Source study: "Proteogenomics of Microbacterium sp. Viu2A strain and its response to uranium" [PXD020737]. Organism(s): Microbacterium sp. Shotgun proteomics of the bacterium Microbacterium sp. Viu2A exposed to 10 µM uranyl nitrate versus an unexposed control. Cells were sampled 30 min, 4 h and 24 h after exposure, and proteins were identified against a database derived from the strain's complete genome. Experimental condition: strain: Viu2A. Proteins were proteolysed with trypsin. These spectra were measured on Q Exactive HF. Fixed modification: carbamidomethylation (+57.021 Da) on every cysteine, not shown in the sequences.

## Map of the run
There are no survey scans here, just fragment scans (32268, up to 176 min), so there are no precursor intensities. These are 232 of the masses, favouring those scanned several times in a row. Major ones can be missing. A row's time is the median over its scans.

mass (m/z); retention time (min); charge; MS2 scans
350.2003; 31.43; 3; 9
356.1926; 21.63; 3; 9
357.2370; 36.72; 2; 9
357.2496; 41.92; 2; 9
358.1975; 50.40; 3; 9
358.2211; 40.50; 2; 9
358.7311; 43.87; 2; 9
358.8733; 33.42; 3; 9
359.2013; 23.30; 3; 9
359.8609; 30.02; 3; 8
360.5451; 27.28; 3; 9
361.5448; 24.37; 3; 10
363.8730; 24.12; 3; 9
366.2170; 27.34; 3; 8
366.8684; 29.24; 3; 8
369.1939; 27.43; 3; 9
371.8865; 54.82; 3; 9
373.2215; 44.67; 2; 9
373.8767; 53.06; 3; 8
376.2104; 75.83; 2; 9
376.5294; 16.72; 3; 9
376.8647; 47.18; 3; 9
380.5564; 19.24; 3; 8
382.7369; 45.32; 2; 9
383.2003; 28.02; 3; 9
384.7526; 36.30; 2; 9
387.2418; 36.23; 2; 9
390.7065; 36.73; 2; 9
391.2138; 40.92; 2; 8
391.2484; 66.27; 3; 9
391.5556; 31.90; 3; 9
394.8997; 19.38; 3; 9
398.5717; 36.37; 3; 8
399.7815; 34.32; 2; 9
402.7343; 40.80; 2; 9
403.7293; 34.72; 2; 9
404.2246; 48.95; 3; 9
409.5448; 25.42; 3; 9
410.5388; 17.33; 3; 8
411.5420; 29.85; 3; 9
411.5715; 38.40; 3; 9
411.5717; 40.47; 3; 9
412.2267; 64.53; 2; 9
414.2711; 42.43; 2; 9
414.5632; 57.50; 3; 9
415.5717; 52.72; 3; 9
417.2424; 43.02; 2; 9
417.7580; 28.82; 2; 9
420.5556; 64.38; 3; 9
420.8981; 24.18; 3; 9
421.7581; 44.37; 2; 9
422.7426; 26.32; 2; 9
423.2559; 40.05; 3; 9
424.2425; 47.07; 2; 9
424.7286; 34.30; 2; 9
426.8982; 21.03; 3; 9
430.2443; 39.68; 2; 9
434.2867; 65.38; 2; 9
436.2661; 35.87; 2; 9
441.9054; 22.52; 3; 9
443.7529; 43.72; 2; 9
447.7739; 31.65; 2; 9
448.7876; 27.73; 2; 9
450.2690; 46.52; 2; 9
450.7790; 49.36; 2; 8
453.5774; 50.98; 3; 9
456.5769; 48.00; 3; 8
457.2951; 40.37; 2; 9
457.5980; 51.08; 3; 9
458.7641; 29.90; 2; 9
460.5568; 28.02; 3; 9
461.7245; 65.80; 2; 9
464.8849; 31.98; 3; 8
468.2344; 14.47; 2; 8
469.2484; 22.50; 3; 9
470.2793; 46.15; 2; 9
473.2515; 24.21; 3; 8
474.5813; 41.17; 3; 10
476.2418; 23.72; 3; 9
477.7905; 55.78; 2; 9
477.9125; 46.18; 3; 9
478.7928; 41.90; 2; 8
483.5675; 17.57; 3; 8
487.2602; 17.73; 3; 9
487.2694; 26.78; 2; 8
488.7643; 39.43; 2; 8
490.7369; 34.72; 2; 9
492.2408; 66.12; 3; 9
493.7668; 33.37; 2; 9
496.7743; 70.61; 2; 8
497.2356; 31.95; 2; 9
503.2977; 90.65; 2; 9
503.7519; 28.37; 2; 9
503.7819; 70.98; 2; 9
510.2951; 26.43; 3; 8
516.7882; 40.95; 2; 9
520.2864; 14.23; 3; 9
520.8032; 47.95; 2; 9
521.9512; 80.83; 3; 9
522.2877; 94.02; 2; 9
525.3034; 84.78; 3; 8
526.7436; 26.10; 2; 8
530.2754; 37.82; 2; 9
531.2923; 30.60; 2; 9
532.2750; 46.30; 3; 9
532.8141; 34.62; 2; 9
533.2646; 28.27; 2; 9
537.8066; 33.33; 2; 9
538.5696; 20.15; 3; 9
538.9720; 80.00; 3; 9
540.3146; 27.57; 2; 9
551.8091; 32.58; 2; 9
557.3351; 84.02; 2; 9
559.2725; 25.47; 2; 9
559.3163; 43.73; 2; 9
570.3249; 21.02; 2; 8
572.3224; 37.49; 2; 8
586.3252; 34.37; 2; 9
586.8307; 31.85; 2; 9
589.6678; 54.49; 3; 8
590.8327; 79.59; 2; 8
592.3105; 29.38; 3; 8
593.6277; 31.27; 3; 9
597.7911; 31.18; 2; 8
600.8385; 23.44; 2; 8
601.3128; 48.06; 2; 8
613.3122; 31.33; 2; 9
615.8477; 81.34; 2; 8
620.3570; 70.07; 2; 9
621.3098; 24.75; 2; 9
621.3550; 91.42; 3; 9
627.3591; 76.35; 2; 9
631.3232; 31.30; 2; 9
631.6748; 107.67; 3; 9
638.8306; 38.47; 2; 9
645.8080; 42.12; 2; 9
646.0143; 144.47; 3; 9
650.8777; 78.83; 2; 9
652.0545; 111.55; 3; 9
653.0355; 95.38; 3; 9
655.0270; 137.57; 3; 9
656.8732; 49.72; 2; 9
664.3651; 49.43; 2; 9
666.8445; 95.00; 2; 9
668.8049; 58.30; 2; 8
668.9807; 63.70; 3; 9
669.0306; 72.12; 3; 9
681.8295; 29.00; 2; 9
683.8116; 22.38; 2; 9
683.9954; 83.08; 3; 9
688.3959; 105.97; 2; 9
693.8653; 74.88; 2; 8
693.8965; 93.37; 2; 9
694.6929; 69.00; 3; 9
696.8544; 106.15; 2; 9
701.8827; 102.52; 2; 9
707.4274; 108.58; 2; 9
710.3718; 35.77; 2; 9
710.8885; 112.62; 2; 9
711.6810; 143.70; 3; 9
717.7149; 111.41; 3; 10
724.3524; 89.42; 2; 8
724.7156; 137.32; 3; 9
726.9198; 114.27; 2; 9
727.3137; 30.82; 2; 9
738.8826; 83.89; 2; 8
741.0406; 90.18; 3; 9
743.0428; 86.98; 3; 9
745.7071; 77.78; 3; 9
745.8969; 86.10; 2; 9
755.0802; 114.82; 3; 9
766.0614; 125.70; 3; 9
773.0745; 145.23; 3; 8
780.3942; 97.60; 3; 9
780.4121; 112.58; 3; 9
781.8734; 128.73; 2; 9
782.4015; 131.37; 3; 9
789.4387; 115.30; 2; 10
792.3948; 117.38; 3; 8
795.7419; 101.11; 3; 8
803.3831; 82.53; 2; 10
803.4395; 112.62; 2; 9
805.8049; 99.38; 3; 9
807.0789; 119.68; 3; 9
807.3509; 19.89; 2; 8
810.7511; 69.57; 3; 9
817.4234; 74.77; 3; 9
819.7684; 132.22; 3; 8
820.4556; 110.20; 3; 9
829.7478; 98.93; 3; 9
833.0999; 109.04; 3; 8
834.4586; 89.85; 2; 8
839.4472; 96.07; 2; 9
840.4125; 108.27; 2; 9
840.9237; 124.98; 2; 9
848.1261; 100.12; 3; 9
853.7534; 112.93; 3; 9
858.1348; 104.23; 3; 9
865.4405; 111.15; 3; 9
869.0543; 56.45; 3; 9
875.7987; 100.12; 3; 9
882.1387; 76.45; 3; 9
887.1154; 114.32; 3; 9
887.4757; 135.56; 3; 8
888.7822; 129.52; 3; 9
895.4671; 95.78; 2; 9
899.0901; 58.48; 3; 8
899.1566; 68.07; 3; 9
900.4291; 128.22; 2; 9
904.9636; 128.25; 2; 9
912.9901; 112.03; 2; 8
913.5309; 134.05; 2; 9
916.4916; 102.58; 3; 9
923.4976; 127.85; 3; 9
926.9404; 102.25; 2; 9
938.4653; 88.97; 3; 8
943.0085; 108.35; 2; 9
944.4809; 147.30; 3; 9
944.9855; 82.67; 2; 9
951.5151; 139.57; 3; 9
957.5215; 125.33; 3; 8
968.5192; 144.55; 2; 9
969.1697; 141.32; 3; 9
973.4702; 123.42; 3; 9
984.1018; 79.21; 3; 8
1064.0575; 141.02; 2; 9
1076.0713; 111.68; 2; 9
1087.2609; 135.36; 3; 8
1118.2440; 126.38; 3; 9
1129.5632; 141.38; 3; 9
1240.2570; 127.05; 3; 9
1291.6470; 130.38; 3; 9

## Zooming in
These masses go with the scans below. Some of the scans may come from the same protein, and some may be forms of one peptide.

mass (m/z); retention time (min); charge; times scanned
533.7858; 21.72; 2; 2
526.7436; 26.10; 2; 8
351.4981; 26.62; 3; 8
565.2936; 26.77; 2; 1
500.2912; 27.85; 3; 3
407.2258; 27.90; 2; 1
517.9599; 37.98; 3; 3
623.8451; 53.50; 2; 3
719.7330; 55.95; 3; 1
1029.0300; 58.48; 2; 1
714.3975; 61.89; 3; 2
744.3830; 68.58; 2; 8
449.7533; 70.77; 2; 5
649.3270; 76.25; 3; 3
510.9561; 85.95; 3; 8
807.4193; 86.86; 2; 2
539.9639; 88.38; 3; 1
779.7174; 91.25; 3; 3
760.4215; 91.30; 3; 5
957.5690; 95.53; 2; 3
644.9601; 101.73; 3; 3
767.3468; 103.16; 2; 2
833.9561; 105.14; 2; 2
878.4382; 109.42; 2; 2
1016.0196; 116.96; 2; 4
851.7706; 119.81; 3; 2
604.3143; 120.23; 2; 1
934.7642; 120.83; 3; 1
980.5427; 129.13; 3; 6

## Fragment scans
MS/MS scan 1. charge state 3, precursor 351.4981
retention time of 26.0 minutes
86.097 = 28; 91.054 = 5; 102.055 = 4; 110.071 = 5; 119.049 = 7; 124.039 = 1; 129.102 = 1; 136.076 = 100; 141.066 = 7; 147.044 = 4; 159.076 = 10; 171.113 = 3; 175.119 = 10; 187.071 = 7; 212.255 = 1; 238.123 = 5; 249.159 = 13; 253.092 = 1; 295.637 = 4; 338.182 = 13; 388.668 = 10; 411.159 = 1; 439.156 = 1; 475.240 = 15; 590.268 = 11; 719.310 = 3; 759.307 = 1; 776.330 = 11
Rank 1: YLGEDHYR [very high]
From: F0F1 ATP synthase subunit beta (atpD, A0ACD4B2A3, Microbacterium maritypicum)
Peak assignments:
175.119  y1
338.182  y2
475.240  y3
238.123  y3++
590.268  y4
295.637  y4++
719.310  y5
776.330  y6
388.668  y6++
759.307  y6-NH3
249.159  a2
159.076  int GE-CO
171.113  int LG
187.071  int GE
253.092  int DH
439.156  int GEDH
86.097  L/I immonium
102.055  E immonium
110.071  H immonium
136.076  Y immonium

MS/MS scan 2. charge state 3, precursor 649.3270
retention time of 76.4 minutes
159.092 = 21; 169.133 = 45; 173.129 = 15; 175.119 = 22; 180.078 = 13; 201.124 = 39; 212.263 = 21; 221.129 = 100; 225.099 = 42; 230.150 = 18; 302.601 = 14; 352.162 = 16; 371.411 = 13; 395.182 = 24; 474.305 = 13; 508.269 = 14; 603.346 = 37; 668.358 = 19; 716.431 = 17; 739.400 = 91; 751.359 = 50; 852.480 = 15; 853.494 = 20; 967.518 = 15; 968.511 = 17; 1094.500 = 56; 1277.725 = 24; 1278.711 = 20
Rank 1: WAHIQDIDDIAEYTKK [high]
From: Inorganic diphosphatase (NMQ05_02830, A0ACD4B822, Microbacterium maritypicum)
Peak assignments:
668.358  y5
739.400  y6
852.480  y7
967.518  y8
395.182  b3
508.269  b4
751.359  b6
1094.500  b9
159.092  W immonium
Further peaks fit a co-eluting peptide: TFPVHSPVIDHIEVVTR, charge 3, m/z 649.36; its peaks: y1 175.119, y4 474.305, y5 603.346, y6 716.431, y7 853.494, y11 1277.725

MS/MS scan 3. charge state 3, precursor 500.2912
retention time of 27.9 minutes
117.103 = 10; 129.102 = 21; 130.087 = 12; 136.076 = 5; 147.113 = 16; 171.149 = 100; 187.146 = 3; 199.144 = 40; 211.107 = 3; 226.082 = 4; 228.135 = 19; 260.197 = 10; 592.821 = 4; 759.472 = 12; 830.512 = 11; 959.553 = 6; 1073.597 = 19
Rank 1: VVVQNEAGTKNVIK [very high]
From: 30S ribosomal protein S19 (rpsS, A0ACD4B4A0, Microbacterium maritypicum)
Peak assignments:
147.113  y1
260.197  y2
759.472  y7
830.512  y8
959.553  y9
1073.597  y10
199.144  b2
129.102  y1-H2O
130.087  y1-NH3
592.821  y11-NH3++
171.149  a2
228.135  int VQ

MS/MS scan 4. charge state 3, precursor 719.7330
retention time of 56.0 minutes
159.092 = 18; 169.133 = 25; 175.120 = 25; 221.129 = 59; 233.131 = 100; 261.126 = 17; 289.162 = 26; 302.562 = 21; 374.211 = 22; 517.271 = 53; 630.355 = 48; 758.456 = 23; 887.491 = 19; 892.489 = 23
Rank 1: M[+15.9949]LIAQRPTLTEEKIVENR [high]
From: DNA-directed RNA polymerase subunit alpha (NMQ05_14460, A0ACD4B485, Microbacterium maritypicum)
Peak assignments:
175.120  y1
289.162  y2
517.271  y4
630.355  y5
758.456  y6
887.491  y7
892.489  y15++
261.126  b2
374.211  b3
233.131  a2

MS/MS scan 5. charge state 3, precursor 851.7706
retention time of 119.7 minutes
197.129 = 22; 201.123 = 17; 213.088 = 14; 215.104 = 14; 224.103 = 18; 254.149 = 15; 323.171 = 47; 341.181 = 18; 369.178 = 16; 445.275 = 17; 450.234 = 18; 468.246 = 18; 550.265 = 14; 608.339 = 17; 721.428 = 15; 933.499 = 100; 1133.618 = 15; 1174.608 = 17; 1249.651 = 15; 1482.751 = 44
Rank 1: VN[+0.9840]GPVVDIEFPHDSIPDIYNALK [high]
From: F0F1 ATP synthase subunit beta (atpD, A0ACD4B2A3, Microbacterium maritypicum)
Peak assignments:
445.275  y4
608.339  y5
721.428  y6
933.499  y8
1133.618  y10
1482.751  y13
215.104  b2
369.178  b4
468.246  b5
450.234  b5-H2O
341.181  a4
197.129  int PV
201.123  int SI
213.088  int PD
254.149  int GPV
550.265  int PHDSI

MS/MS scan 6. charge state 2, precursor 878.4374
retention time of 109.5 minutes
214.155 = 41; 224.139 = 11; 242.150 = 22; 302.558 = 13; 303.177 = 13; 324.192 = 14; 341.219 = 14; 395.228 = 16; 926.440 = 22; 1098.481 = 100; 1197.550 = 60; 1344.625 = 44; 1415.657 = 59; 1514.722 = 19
Rank 1: QLVAFVGDEAFFEGAR [high]
From: Aminopeptidase N (pepN, A0AAD3X676, Microbacterium maritypicum)
Peak assignments:
303.177  y3
926.440  y8
1098.481  y10
1197.550  y11
1344.625  y12
1415.657  y13
1514.722  y14
242.150  b2
341.219  b3
224.139  b2-H2O
324.192  b3-NH3
395.228  b4-NH3
214.155  a2

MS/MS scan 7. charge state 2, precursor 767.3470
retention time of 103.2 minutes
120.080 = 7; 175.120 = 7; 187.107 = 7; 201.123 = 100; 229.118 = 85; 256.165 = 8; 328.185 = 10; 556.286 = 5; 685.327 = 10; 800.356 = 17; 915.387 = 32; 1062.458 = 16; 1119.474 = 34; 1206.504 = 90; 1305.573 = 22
Rank 1: DLVSGFDDEYFAR [very high]
From: Aminopeptidase N (pepN, A0AAD3X676, Microbacterium maritypicum)
Peak assignments:
175.120  y1
556.286  y4
685.327  y5
800.356  y6
915.387  y7
1062.458  y8
1119.474  y9
1206.504  y10
1305.573  y11
229.118  b2
328.185  b3
201.123  a2
187.107  int VS
120.080  F immonium

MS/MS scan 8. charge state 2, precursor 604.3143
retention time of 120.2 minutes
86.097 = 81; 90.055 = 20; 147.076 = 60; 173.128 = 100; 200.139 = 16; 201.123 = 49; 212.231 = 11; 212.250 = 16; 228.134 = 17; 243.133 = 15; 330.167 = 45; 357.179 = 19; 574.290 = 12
Rank 1: SIEYVLENLGA [high]
From: phosphoserine transaminase (F6W70_04055, A0AAD3ZZJ2, Microbacterium maritypicum)
Peak assignments:
90.055  y1
147.076  y2
201.123  b2
330.167  b3
357.179  y4-NH3
574.290  b5-H2O
173.128  a2
200.139  int NL-CO
228.134  int NL
243.133  int IE
86.097  L/I immonium

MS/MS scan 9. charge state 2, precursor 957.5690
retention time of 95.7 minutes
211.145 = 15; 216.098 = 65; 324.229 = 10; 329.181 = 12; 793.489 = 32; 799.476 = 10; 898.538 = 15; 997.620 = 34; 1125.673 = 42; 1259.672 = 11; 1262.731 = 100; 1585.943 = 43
Rank 1: TNIPLIHQVVVAQLAAAR [high]
From: Large ribosomal subunit protein uL4 (rplD, A0A4Y4B138, Microbacterium maritypicum)
Peak assignments:
799.476  y8
898.538  y9
997.620  y10
1125.673  y11
1262.731  y12
1585.943  y15
793.489  y15++
216.098  b2
329.181  b3
211.145  int IP
324.229  int IPL

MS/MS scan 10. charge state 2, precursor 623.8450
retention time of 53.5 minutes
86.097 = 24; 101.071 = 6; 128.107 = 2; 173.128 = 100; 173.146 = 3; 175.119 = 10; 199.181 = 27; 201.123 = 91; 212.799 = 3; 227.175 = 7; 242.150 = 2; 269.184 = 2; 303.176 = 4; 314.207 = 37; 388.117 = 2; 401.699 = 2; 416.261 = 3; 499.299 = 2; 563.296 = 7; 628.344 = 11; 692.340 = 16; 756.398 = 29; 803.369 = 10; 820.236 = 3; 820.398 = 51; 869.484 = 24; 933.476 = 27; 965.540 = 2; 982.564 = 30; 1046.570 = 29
Rank 1: TVLIQEM[+15.9949]IQR [very high]
From: F0F1 ATP synthase subunit beta (atpD, A0ACD4B2A3, Microbacterium maritypicum)
Peak assignments:
175.119  y1
303.176  y2
416.261  y3
563.296  y4
692.340  y5
820.398  y6
933.476  y7
1046.570  y8
201.123  b2
314.207  b3
499.299  y4-CH4SO
628.344  y5-CH4SO
756.398  y6-CH4SO
803.369  y6-NH3
401.699  y6-H2O++
869.484  y7-CH4SO
982.564  y8-CH4SO
173.128  a2
199.181  int LI-CO
227.175  int LI
242.150  int IQ
86.097  L/I immonium
101.071  Q immonium

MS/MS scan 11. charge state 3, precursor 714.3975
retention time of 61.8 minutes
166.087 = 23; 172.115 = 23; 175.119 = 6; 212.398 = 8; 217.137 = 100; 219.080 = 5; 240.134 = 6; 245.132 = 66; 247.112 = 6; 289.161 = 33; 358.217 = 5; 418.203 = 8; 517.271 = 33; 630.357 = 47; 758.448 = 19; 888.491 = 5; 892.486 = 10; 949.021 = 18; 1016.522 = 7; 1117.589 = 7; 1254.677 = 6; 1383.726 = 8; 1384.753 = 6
Against scan 4, the neutral mass is about 16.01 Da lighter. Recurring here: that scan's y1, y2, y4, y5, y6 and y15++.
Rank 1: MLIAQRPTLTEEKIVENR [very high]
From: DNA-directed RNA polymerase subunit alpha (NMQ05_14460, A0ACD4B485, Microbacterium maritypicum)
Peak assignments:
175.119  y1
289.161  y2
418.203  y3
517.271  y4
630.357  y5
758.448  y6
1016.522  y8
1117.589  y9
892.486  y15++
949.021  y16++
245.132  b2
358.217  b3
1254.677  b11
1383.726  b12
217.137  a2

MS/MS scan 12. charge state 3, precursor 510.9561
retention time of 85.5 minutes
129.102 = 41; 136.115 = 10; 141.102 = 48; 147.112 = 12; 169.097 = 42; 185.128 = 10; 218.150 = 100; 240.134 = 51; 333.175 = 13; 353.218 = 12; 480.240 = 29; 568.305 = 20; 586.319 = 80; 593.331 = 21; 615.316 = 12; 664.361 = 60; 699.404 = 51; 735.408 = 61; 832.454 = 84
Rank 1: KAGSIELPAALFDAK [very high]
From: Large ribosomal subunit protein uL4 (rplD, A0A4Y4B138, Microbacterium maritypicum)
Peak assignments:
147.112  y1
218.150  y2
333.175  y3
480.240  y4
593.331  y5
664.361  y6
735.408  y7
832.454  y8
586.319  b6
699.404  b7
129.102  y1-H2O
240.134  b3-NH3
568.305  b6-H2O
141.102  int PA-CO
169.097  int PA
185.128  int AL
353.218  int LPAA
615.316  int PAALFD

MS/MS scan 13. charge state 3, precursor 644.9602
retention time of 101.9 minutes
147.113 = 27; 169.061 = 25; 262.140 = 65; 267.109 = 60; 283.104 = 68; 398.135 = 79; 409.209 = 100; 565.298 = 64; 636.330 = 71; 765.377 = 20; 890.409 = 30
Rank 1: EGNDLIHEMEEAGVFDK [high]
From: F0F1 ATP synthase subunit beta (atpD, A0ACD4B2A3, Microbacterium maritypicum)
Peak assignments:
147.113  y1
262.140  y2
409.209  y3
565.298  y5
636.330  y6
765.377  y7
169.061  b2-H2O
283.104  b3-H2O
398.135  b4-H2O
890.409  b8-H2O
267.109  int HE

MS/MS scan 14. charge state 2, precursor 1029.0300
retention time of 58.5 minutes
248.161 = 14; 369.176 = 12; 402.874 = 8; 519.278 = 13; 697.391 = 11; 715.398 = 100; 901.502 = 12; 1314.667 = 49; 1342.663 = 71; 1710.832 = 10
Rank 1: GQEVRDTGEAISVPVGDVTK [high]
From: F0F1 ATP synthase subunit beta (atpD, A0ACD4B2A3, Microbacterium maritypicum)
Peak assignments:
248.161  y2
519.278  y5
715.398  y7
901.502  y9
1342.663  b13
1710.832  b17
697.391  y7-H2O
1314.667  a13
369.176  int PVGD

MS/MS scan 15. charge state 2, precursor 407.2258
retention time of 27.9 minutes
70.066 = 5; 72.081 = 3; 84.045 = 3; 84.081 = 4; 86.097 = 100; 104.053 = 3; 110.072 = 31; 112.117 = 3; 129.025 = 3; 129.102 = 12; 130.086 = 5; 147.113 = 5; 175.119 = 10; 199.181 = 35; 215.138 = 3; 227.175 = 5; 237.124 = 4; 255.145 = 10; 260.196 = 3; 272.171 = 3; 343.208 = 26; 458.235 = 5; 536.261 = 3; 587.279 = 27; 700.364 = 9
Rank 1: ILEDAPR [very high]
From: Siderophore-interacting protein (PWF71_01910, A0AAJ5VC26, Microbacterium maritypicum)
Peak assignments:
175.119  y1
272.171  y2
343.208  y3
458.235  y4
587.279  y5
700.364  y6
227.175  b2
255.145  y2-NH3
199.181  a2
70.066  P immonium
84.045  E-H2O immonium
86.097  L/I immonium

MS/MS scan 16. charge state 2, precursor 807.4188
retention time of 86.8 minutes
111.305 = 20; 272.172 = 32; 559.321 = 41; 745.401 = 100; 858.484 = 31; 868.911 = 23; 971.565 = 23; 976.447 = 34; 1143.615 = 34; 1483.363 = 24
Rank 1: TGAGPSGDLIWSTVPR [high]
From: AI-2E family transporter (F6W70_05150, A0AAD4A0B3, Microbacterium maritypicum)
Peak assignments:
272.172  y2
559.321  y5
745.401  y6
858.484  y7
971.565  y8
1143.615  y10

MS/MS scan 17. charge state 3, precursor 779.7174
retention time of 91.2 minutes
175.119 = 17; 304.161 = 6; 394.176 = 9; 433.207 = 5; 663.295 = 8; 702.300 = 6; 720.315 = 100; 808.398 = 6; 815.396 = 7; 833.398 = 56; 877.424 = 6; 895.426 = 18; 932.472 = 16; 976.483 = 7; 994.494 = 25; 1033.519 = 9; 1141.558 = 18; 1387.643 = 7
Rank 1: VSGDLQHASVFYTVLGTEEER [very high]
From: 30S ribosome-binding factor RbfA (rbfA, A0ACD4B1Y6, Microbacterium maritypicum)
Peak assignments:
175.119  y1
304.161  y2
433.207  y3
663.295  y5
720.315  y6
833.398  y7
932.472  y8
1033.519  y9
808.398  b8
895.426  b9
994.494  b10
1141.558  b11
702.300  y6-H2O
815.396  y7-H2O
877.424  b9-H2O
976.483  b10-H2O

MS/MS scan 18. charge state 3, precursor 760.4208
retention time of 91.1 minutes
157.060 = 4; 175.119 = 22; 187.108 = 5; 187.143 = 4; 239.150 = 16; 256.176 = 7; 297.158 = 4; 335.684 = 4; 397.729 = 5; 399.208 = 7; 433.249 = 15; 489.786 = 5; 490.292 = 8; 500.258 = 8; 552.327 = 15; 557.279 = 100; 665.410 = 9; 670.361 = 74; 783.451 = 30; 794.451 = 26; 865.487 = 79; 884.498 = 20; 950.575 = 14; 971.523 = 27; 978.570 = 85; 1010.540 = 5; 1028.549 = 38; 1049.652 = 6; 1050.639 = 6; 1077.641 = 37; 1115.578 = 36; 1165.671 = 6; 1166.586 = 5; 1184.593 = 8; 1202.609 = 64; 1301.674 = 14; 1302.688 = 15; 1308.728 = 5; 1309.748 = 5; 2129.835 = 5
Rank 1: VRPAQLEALVSSGSTILGTSHR [very high]
From: phosphoserine transaminase (F6W70_04055, A0AAD3ZZJ2, Microbacterium maritypicum)
Peak assignments:
175.119  y1
399.208  y3
500.258  y4
557.279  y5
670.361  y6
335.684  y6++
783.451  y7
884.498  y8
971.523  y9
1028.549  y10
1115.578  y11
1202.609  y12
1301.674  y13
256.176  b2
552.327  b5
665.410  b6
794.451  b7
397.729  b7++
865.487  b8
433.249  b8++
978.570  b9
489.786  b9++
1077.641  b10
1308.728  b13
1010.540  y10-H2O
1184.593  y12-H2O
239.150  b2-NH3
950.575  a9
187.108  int VS
1302.688  y13 iso1

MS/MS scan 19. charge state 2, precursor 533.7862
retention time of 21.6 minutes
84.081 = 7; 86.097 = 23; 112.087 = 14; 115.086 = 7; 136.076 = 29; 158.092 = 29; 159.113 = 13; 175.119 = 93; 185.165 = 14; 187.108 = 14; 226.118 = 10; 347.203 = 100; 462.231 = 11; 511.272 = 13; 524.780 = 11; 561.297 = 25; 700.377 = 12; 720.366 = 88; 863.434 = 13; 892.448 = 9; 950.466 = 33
Rank 1: VSYRVDATR [very high]
From: DNA-directed RNA polymerase subunit alpha (NMQ05_14460, A0ACD4B485, Microbacterium maritypicum)
Peak assignments:
175.119  y1
347.203  y3
462.231  y4
561.297  y5
187.108  b2
720.366  b6
892.448  b8
158.092  y1-NH3
700.377  y6-NH3
863.434  y7-NH3
950.466  y8-NH3
159.113  a2
524.780  p-H2O++
112.087  R-NH3 immonium
136.076  Y immonium

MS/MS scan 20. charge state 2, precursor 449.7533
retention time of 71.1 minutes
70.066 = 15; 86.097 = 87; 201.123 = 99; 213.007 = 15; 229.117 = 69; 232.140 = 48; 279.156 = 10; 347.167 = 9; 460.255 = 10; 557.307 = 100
Rank 1: DLLPIDGR [very high]
From: phosphoserine transaminase (F6W70_04055, A0AAD3ZZJ2, Microbacterium maritypicum)
Peak assignments:
232.140  y2
347.167  y3
460.255  y4
557.307  y5
279.156  y5++
229.117  b2
201.123  a2
70.066  P immonium
86.097  L/I immonium

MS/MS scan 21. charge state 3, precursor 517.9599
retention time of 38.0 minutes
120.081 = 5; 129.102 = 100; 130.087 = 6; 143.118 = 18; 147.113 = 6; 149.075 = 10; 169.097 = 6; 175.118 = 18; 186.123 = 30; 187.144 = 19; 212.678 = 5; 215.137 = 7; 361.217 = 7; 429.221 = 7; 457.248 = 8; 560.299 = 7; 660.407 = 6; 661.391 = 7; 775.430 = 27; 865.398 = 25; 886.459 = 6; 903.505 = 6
Rank 1: unknown

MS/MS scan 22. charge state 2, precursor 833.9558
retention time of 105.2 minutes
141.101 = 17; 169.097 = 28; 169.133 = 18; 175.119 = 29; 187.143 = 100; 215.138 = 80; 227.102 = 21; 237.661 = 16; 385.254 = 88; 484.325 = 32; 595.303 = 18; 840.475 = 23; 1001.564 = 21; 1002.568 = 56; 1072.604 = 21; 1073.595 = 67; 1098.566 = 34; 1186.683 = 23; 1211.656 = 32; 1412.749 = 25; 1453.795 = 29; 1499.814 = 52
Rank 1: APSPELALEASEAIIR [high]
From: 2-dehydro-3-deoxy-phosphogluconate aldolase (kdgA, A0A4Y4B9K8, Microbacterium maritypicum)
Peak assignments:
175.119  y1
1001.564  y9
1072.604  y10
169.097  b2
595.303  b6
141.101  a2
Further peaks fit a co-eluting peptide: TILELEEENIVPLR, charge 2, m/z 834.46; its peaks: b2 215.138, y3 385.254, y4 484.325, y10 1211.656, y12 1453.795

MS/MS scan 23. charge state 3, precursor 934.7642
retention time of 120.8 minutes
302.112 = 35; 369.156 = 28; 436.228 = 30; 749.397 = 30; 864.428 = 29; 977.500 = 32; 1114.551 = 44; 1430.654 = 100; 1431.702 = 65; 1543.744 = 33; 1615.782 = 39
Rank 1: EAWDSAWNDLALSNDHLDAEIGGFR [high]
From: Aminopeptidase N (pepN, A0AAD3X676, Microbacterium maritypicum)
Peak assignments:
436.228  y4
749.397  y7
864.428  y8
977.500  y9
1114.551  y10
1430.654  y13
1543.744  y14
369.156  b3-H2O
302.112  int WD

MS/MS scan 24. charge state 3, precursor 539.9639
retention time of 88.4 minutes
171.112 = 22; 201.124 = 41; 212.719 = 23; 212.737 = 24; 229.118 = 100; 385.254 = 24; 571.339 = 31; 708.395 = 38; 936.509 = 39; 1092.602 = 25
Rank 1: IDVPTGVEVHWLPR [high]
From: Siderophore-interacting protein (PWF71_01910, A0AAJ5VC26, Microbacterium maritypicum)
Peak assignments:
385.254  y3
571.339  y4
708.395  y5
936.509  y7
1092.602  y9
229.118  b2
201.124  a2

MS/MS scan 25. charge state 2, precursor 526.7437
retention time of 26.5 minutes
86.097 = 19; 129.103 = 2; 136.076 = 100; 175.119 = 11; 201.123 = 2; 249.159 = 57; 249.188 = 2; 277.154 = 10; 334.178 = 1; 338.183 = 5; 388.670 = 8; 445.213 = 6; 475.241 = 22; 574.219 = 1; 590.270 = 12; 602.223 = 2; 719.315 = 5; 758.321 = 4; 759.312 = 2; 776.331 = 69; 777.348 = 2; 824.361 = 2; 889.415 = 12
Same neutral mass as scan 1, at another charge. Shared peaks include scan 1's y1, y2, y3, y4, y5, y6 and y6++.
Rank 1: YLGEDHYR [very high]
From: F0F1 ATP synthase subunit beta (atpD, A0ACD4B2A3, Microbacterium maritypicum)
Peak assignments:
175.119  y1
338.183  y2
475.241  y3
590.270  y4
719.315  y5
776.331  y6
388.670  y6++
889.415  y7
445.213  y7++
277.154  b2
334.178  b3
758.321  y6-H2O
759.312  y6-NH3
249.159  a2
86.097  L/I immonium
136.076  Y immonium

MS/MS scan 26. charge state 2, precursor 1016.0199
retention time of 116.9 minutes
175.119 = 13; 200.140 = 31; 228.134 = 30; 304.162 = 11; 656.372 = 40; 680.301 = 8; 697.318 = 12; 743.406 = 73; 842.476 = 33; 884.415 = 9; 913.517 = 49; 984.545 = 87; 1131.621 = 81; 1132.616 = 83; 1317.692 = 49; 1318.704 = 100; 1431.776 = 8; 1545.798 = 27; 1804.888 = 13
Rank 1: NLGSDGGLWFAAVSPAAIER [very high]
From: phosphoserine transaminase (F6W70_04055, A0AAD3ZZJ2, Microbacterium maritypicum)
Peak assignments:
175.119  y1
304.162  y2
656.372  y6
743.406  y7
842.476  y8
913.517  y9
984.545  y10
1131.621  y11
1317.692  y12
228.134  b2
697.318  b8-NH3
200.140  a2
1132.616  y11 iso1

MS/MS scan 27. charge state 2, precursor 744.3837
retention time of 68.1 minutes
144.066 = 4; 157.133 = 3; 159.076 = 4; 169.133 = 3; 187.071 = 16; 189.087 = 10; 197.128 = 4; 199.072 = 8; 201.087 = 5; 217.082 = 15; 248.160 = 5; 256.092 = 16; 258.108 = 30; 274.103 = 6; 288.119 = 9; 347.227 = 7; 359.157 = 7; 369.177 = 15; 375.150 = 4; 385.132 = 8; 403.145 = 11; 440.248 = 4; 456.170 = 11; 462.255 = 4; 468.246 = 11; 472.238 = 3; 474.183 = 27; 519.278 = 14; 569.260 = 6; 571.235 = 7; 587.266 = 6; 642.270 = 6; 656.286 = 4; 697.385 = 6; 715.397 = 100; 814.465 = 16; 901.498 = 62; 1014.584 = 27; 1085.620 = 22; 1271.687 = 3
Against scan 14, the neutral mass is about 569.29 Da lighter. Recurring here: that scan's y2, y5, y7 and y9.
Rank 1: DTGEAISVPVGDVTK [very high]
From: F0F1 ATP synthase subunit beta (atpD, A0ACD4B2A3, Microbacterium maritypicum)
Peak assignments:
248.160  y2
347.227  y3
462.255  y4
519.278  y5
715.397  y7
814.465  y8
901.498  y9
1014.584  y10
1085.620  y11
1271.687  y13
217.082  b2
274.103  b3
403.145  b4
474.183  b5
587.266  b6
697.385  y7-H2O
199.072  b2-H2O
256.092  b3-H2O
385.132  b4-H2O
456.170  b5-H2O
569.260  b6-H2O
656.286  b7-H2O
189.087  a2
375.150  a4
159.076  int TG
169.133  int VP-CO
187.071  int GE
197.128  int VP
201.087  int EA
258.108  int GEA
288.119  int TGE
359.157  int TGEA
369.177  int PVGD
468.246  int PVGDV

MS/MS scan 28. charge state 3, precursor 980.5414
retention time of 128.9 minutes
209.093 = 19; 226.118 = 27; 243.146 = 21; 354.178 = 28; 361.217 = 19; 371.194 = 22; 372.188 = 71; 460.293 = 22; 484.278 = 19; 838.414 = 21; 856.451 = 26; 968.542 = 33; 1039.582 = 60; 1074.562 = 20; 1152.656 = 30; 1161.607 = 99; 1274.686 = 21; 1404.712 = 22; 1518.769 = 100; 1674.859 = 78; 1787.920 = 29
Rank 1: NKELQEIIAILGVDELSEEDKIVVSR [high]
From: F0F1 ATP synthase subunit beta (atpD, A0ACD4B2A3, Microbacterium maritypicum)
Peak assignments:
361.217  y3
460.293  y4
1074.562  y9
1161.607  y10
1274.686  y11
1518.769  y13
1674.859  y15
1787.920  y16
243.146  b2
372.188  b3
968.542  b8
1039.582  b9
1152.656  b10
226.118  b2-NH3
354.178  b3-H2O
371.194  int ELQ
484.278  int LQEI

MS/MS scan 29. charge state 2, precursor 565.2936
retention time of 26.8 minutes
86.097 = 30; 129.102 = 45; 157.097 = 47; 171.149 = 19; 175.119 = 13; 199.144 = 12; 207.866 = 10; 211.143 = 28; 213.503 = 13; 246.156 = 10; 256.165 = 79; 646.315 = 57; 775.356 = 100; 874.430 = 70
Rank 1: GVVVESGTPER [high]
From: ABC transporter ATP-binding protein (F6W70_01135, A0AAD3X2K3, Microbacterium maritypicum)
Peak assignments:
175.119  y1
646.315  y6
775.356  y7
874.430  y8
157.097  b2
256.165  b3
129.102  a2
171.149  int VV-CO
199.144  int VV

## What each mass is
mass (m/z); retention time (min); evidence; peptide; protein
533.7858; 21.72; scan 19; VSYRVDATR; DNA-directed RNA polymerase subunit alpha (A0ACD4B485)
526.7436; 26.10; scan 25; YLGEDHYR; atpD
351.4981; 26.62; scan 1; YLGEDHYR; atpD
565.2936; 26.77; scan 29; GVVVESGTPER; ABC transporter ATP-binding protein (A0AAD3X2K3)
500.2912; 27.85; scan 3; VVVQNEAGTKNVIK; rpsS
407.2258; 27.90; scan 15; ILEDAPR; Siderophore-interacting protein (A0AAJ5VC26)
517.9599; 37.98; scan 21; no label; -
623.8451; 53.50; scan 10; TVLIQEM[+15.9949]IQR; atpD
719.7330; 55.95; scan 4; M[+15.9949]LIAQRPTLTEEKIVENR; DNA-directed RNA polymerase subunit alpha (A0ACD4B485)
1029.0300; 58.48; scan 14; GQEVRDTGEAISVPVGDVTK; atpD
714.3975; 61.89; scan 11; MLIAQRPTLTEEKIVENR; DNA-directed RNA polymerase subunit alpha (A0ACD4B485)
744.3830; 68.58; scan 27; DTGEAISVPVGDVTK; atpD
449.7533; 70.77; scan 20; DLLPIDGR; phosphoserine transaminase (A0AAD3ZZJ2)
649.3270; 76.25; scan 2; WAHIQDIDDIAEYTKK; Inorganic diphosphatase (A0ACD4B822)
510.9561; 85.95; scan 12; KAGSIELPAALFDAK; rplD
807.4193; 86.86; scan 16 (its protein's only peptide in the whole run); TGAGPSGDLIWSTVPR; AI-2E family transporter (A0AAD4A0B3) (rests on one peptide)
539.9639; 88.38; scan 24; IDVPTGVEVHWLPR; Siderophore-interacting protein (A0AAJ5VC26)
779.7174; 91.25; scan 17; VSGDLQHASVFYTVLGTEEER; rbfA
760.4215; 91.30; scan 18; VRPAQLEALVSSGSTILGTSHR; phosphoserine transaminase (A0AAD3ZZJ2)
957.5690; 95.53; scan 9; TNIPLIHQVVVAQLAAAR; rplD
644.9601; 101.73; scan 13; EGNDLIHEMEEAGVFDK; atpD
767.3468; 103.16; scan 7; DLVSGFDDEYFAR; pepN
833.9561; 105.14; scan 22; APSPELALEASEAIIR; kdgA
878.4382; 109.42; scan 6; QLVAFVGDEAFFEGAR; pepN
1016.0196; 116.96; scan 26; NLGSDGGLWFAAVSPAAIER; phosphoserine transaminase (A0AAD3ZZJ2)
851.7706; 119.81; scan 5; VN[+0.9840]GPVVDIEFPHDSIPDIYNALK; atpD
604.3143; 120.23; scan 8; SIEYVLENLGA; phosphoserine transaminase (A0AAD3ZZJ2)
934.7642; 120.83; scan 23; EAWDSAWNDLALSNDHLDAEIGGFR; pepN
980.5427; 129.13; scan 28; NKELQEIIAILGVDELSEEDKIVVSR; atpD

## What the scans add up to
- Scans 1, 5, 10, 13, 14, 25, 27 and 28: 7 peptides of F0F1 ATP synthase subunit beta (atpD, A0ACD4B2A3, Microbacterium maritypicum). These scans cover residues 21-43, 82-101, 175-184, 204-220, 368-375 and 387-412 of its 484 residues.
- Scans 4, 11 and 19: 2 peptides of DNA-directed RNA polymerase subunit alpha (NMQ05_14460, A0ACD4B485, Microbacterium maritypicum). These scans cover residues 1-18 and 174-182 of its 329 residues.
- Scans 6, 7 and 23: 3 peptides of Aminopeptidase N (pepN, A0AAD3X676, Microbacterium maritypicum). These scans cover residues 394-409, 721-745 and 751-763 of its 829 residues.
- Scans 8, 18, 20 and 26: 4 peptides of phosphoserine transaminase (F6W70_04055, A0AAD3ZZJ2, Microbacterium maritypicum). These scans cover residues 8-15, 23-44, 193-212 and 360-370 of its 370 residues.
- Scans 9 and 12: 2 peptides of Large ribosomal subunit protein uL4 (rplD, A0A4Y4B138, Microbacterium maritypicum). These scans cover residues 17-49 of its 220 residues.
- Scans 15 and 24: 2 peptides of Siderophore-interacting protein (PWF71_01910, A0AAJ5VC26, Microbacterium maritypicum). These scans cover residues 179-185 and 204-217 of its 320 residues.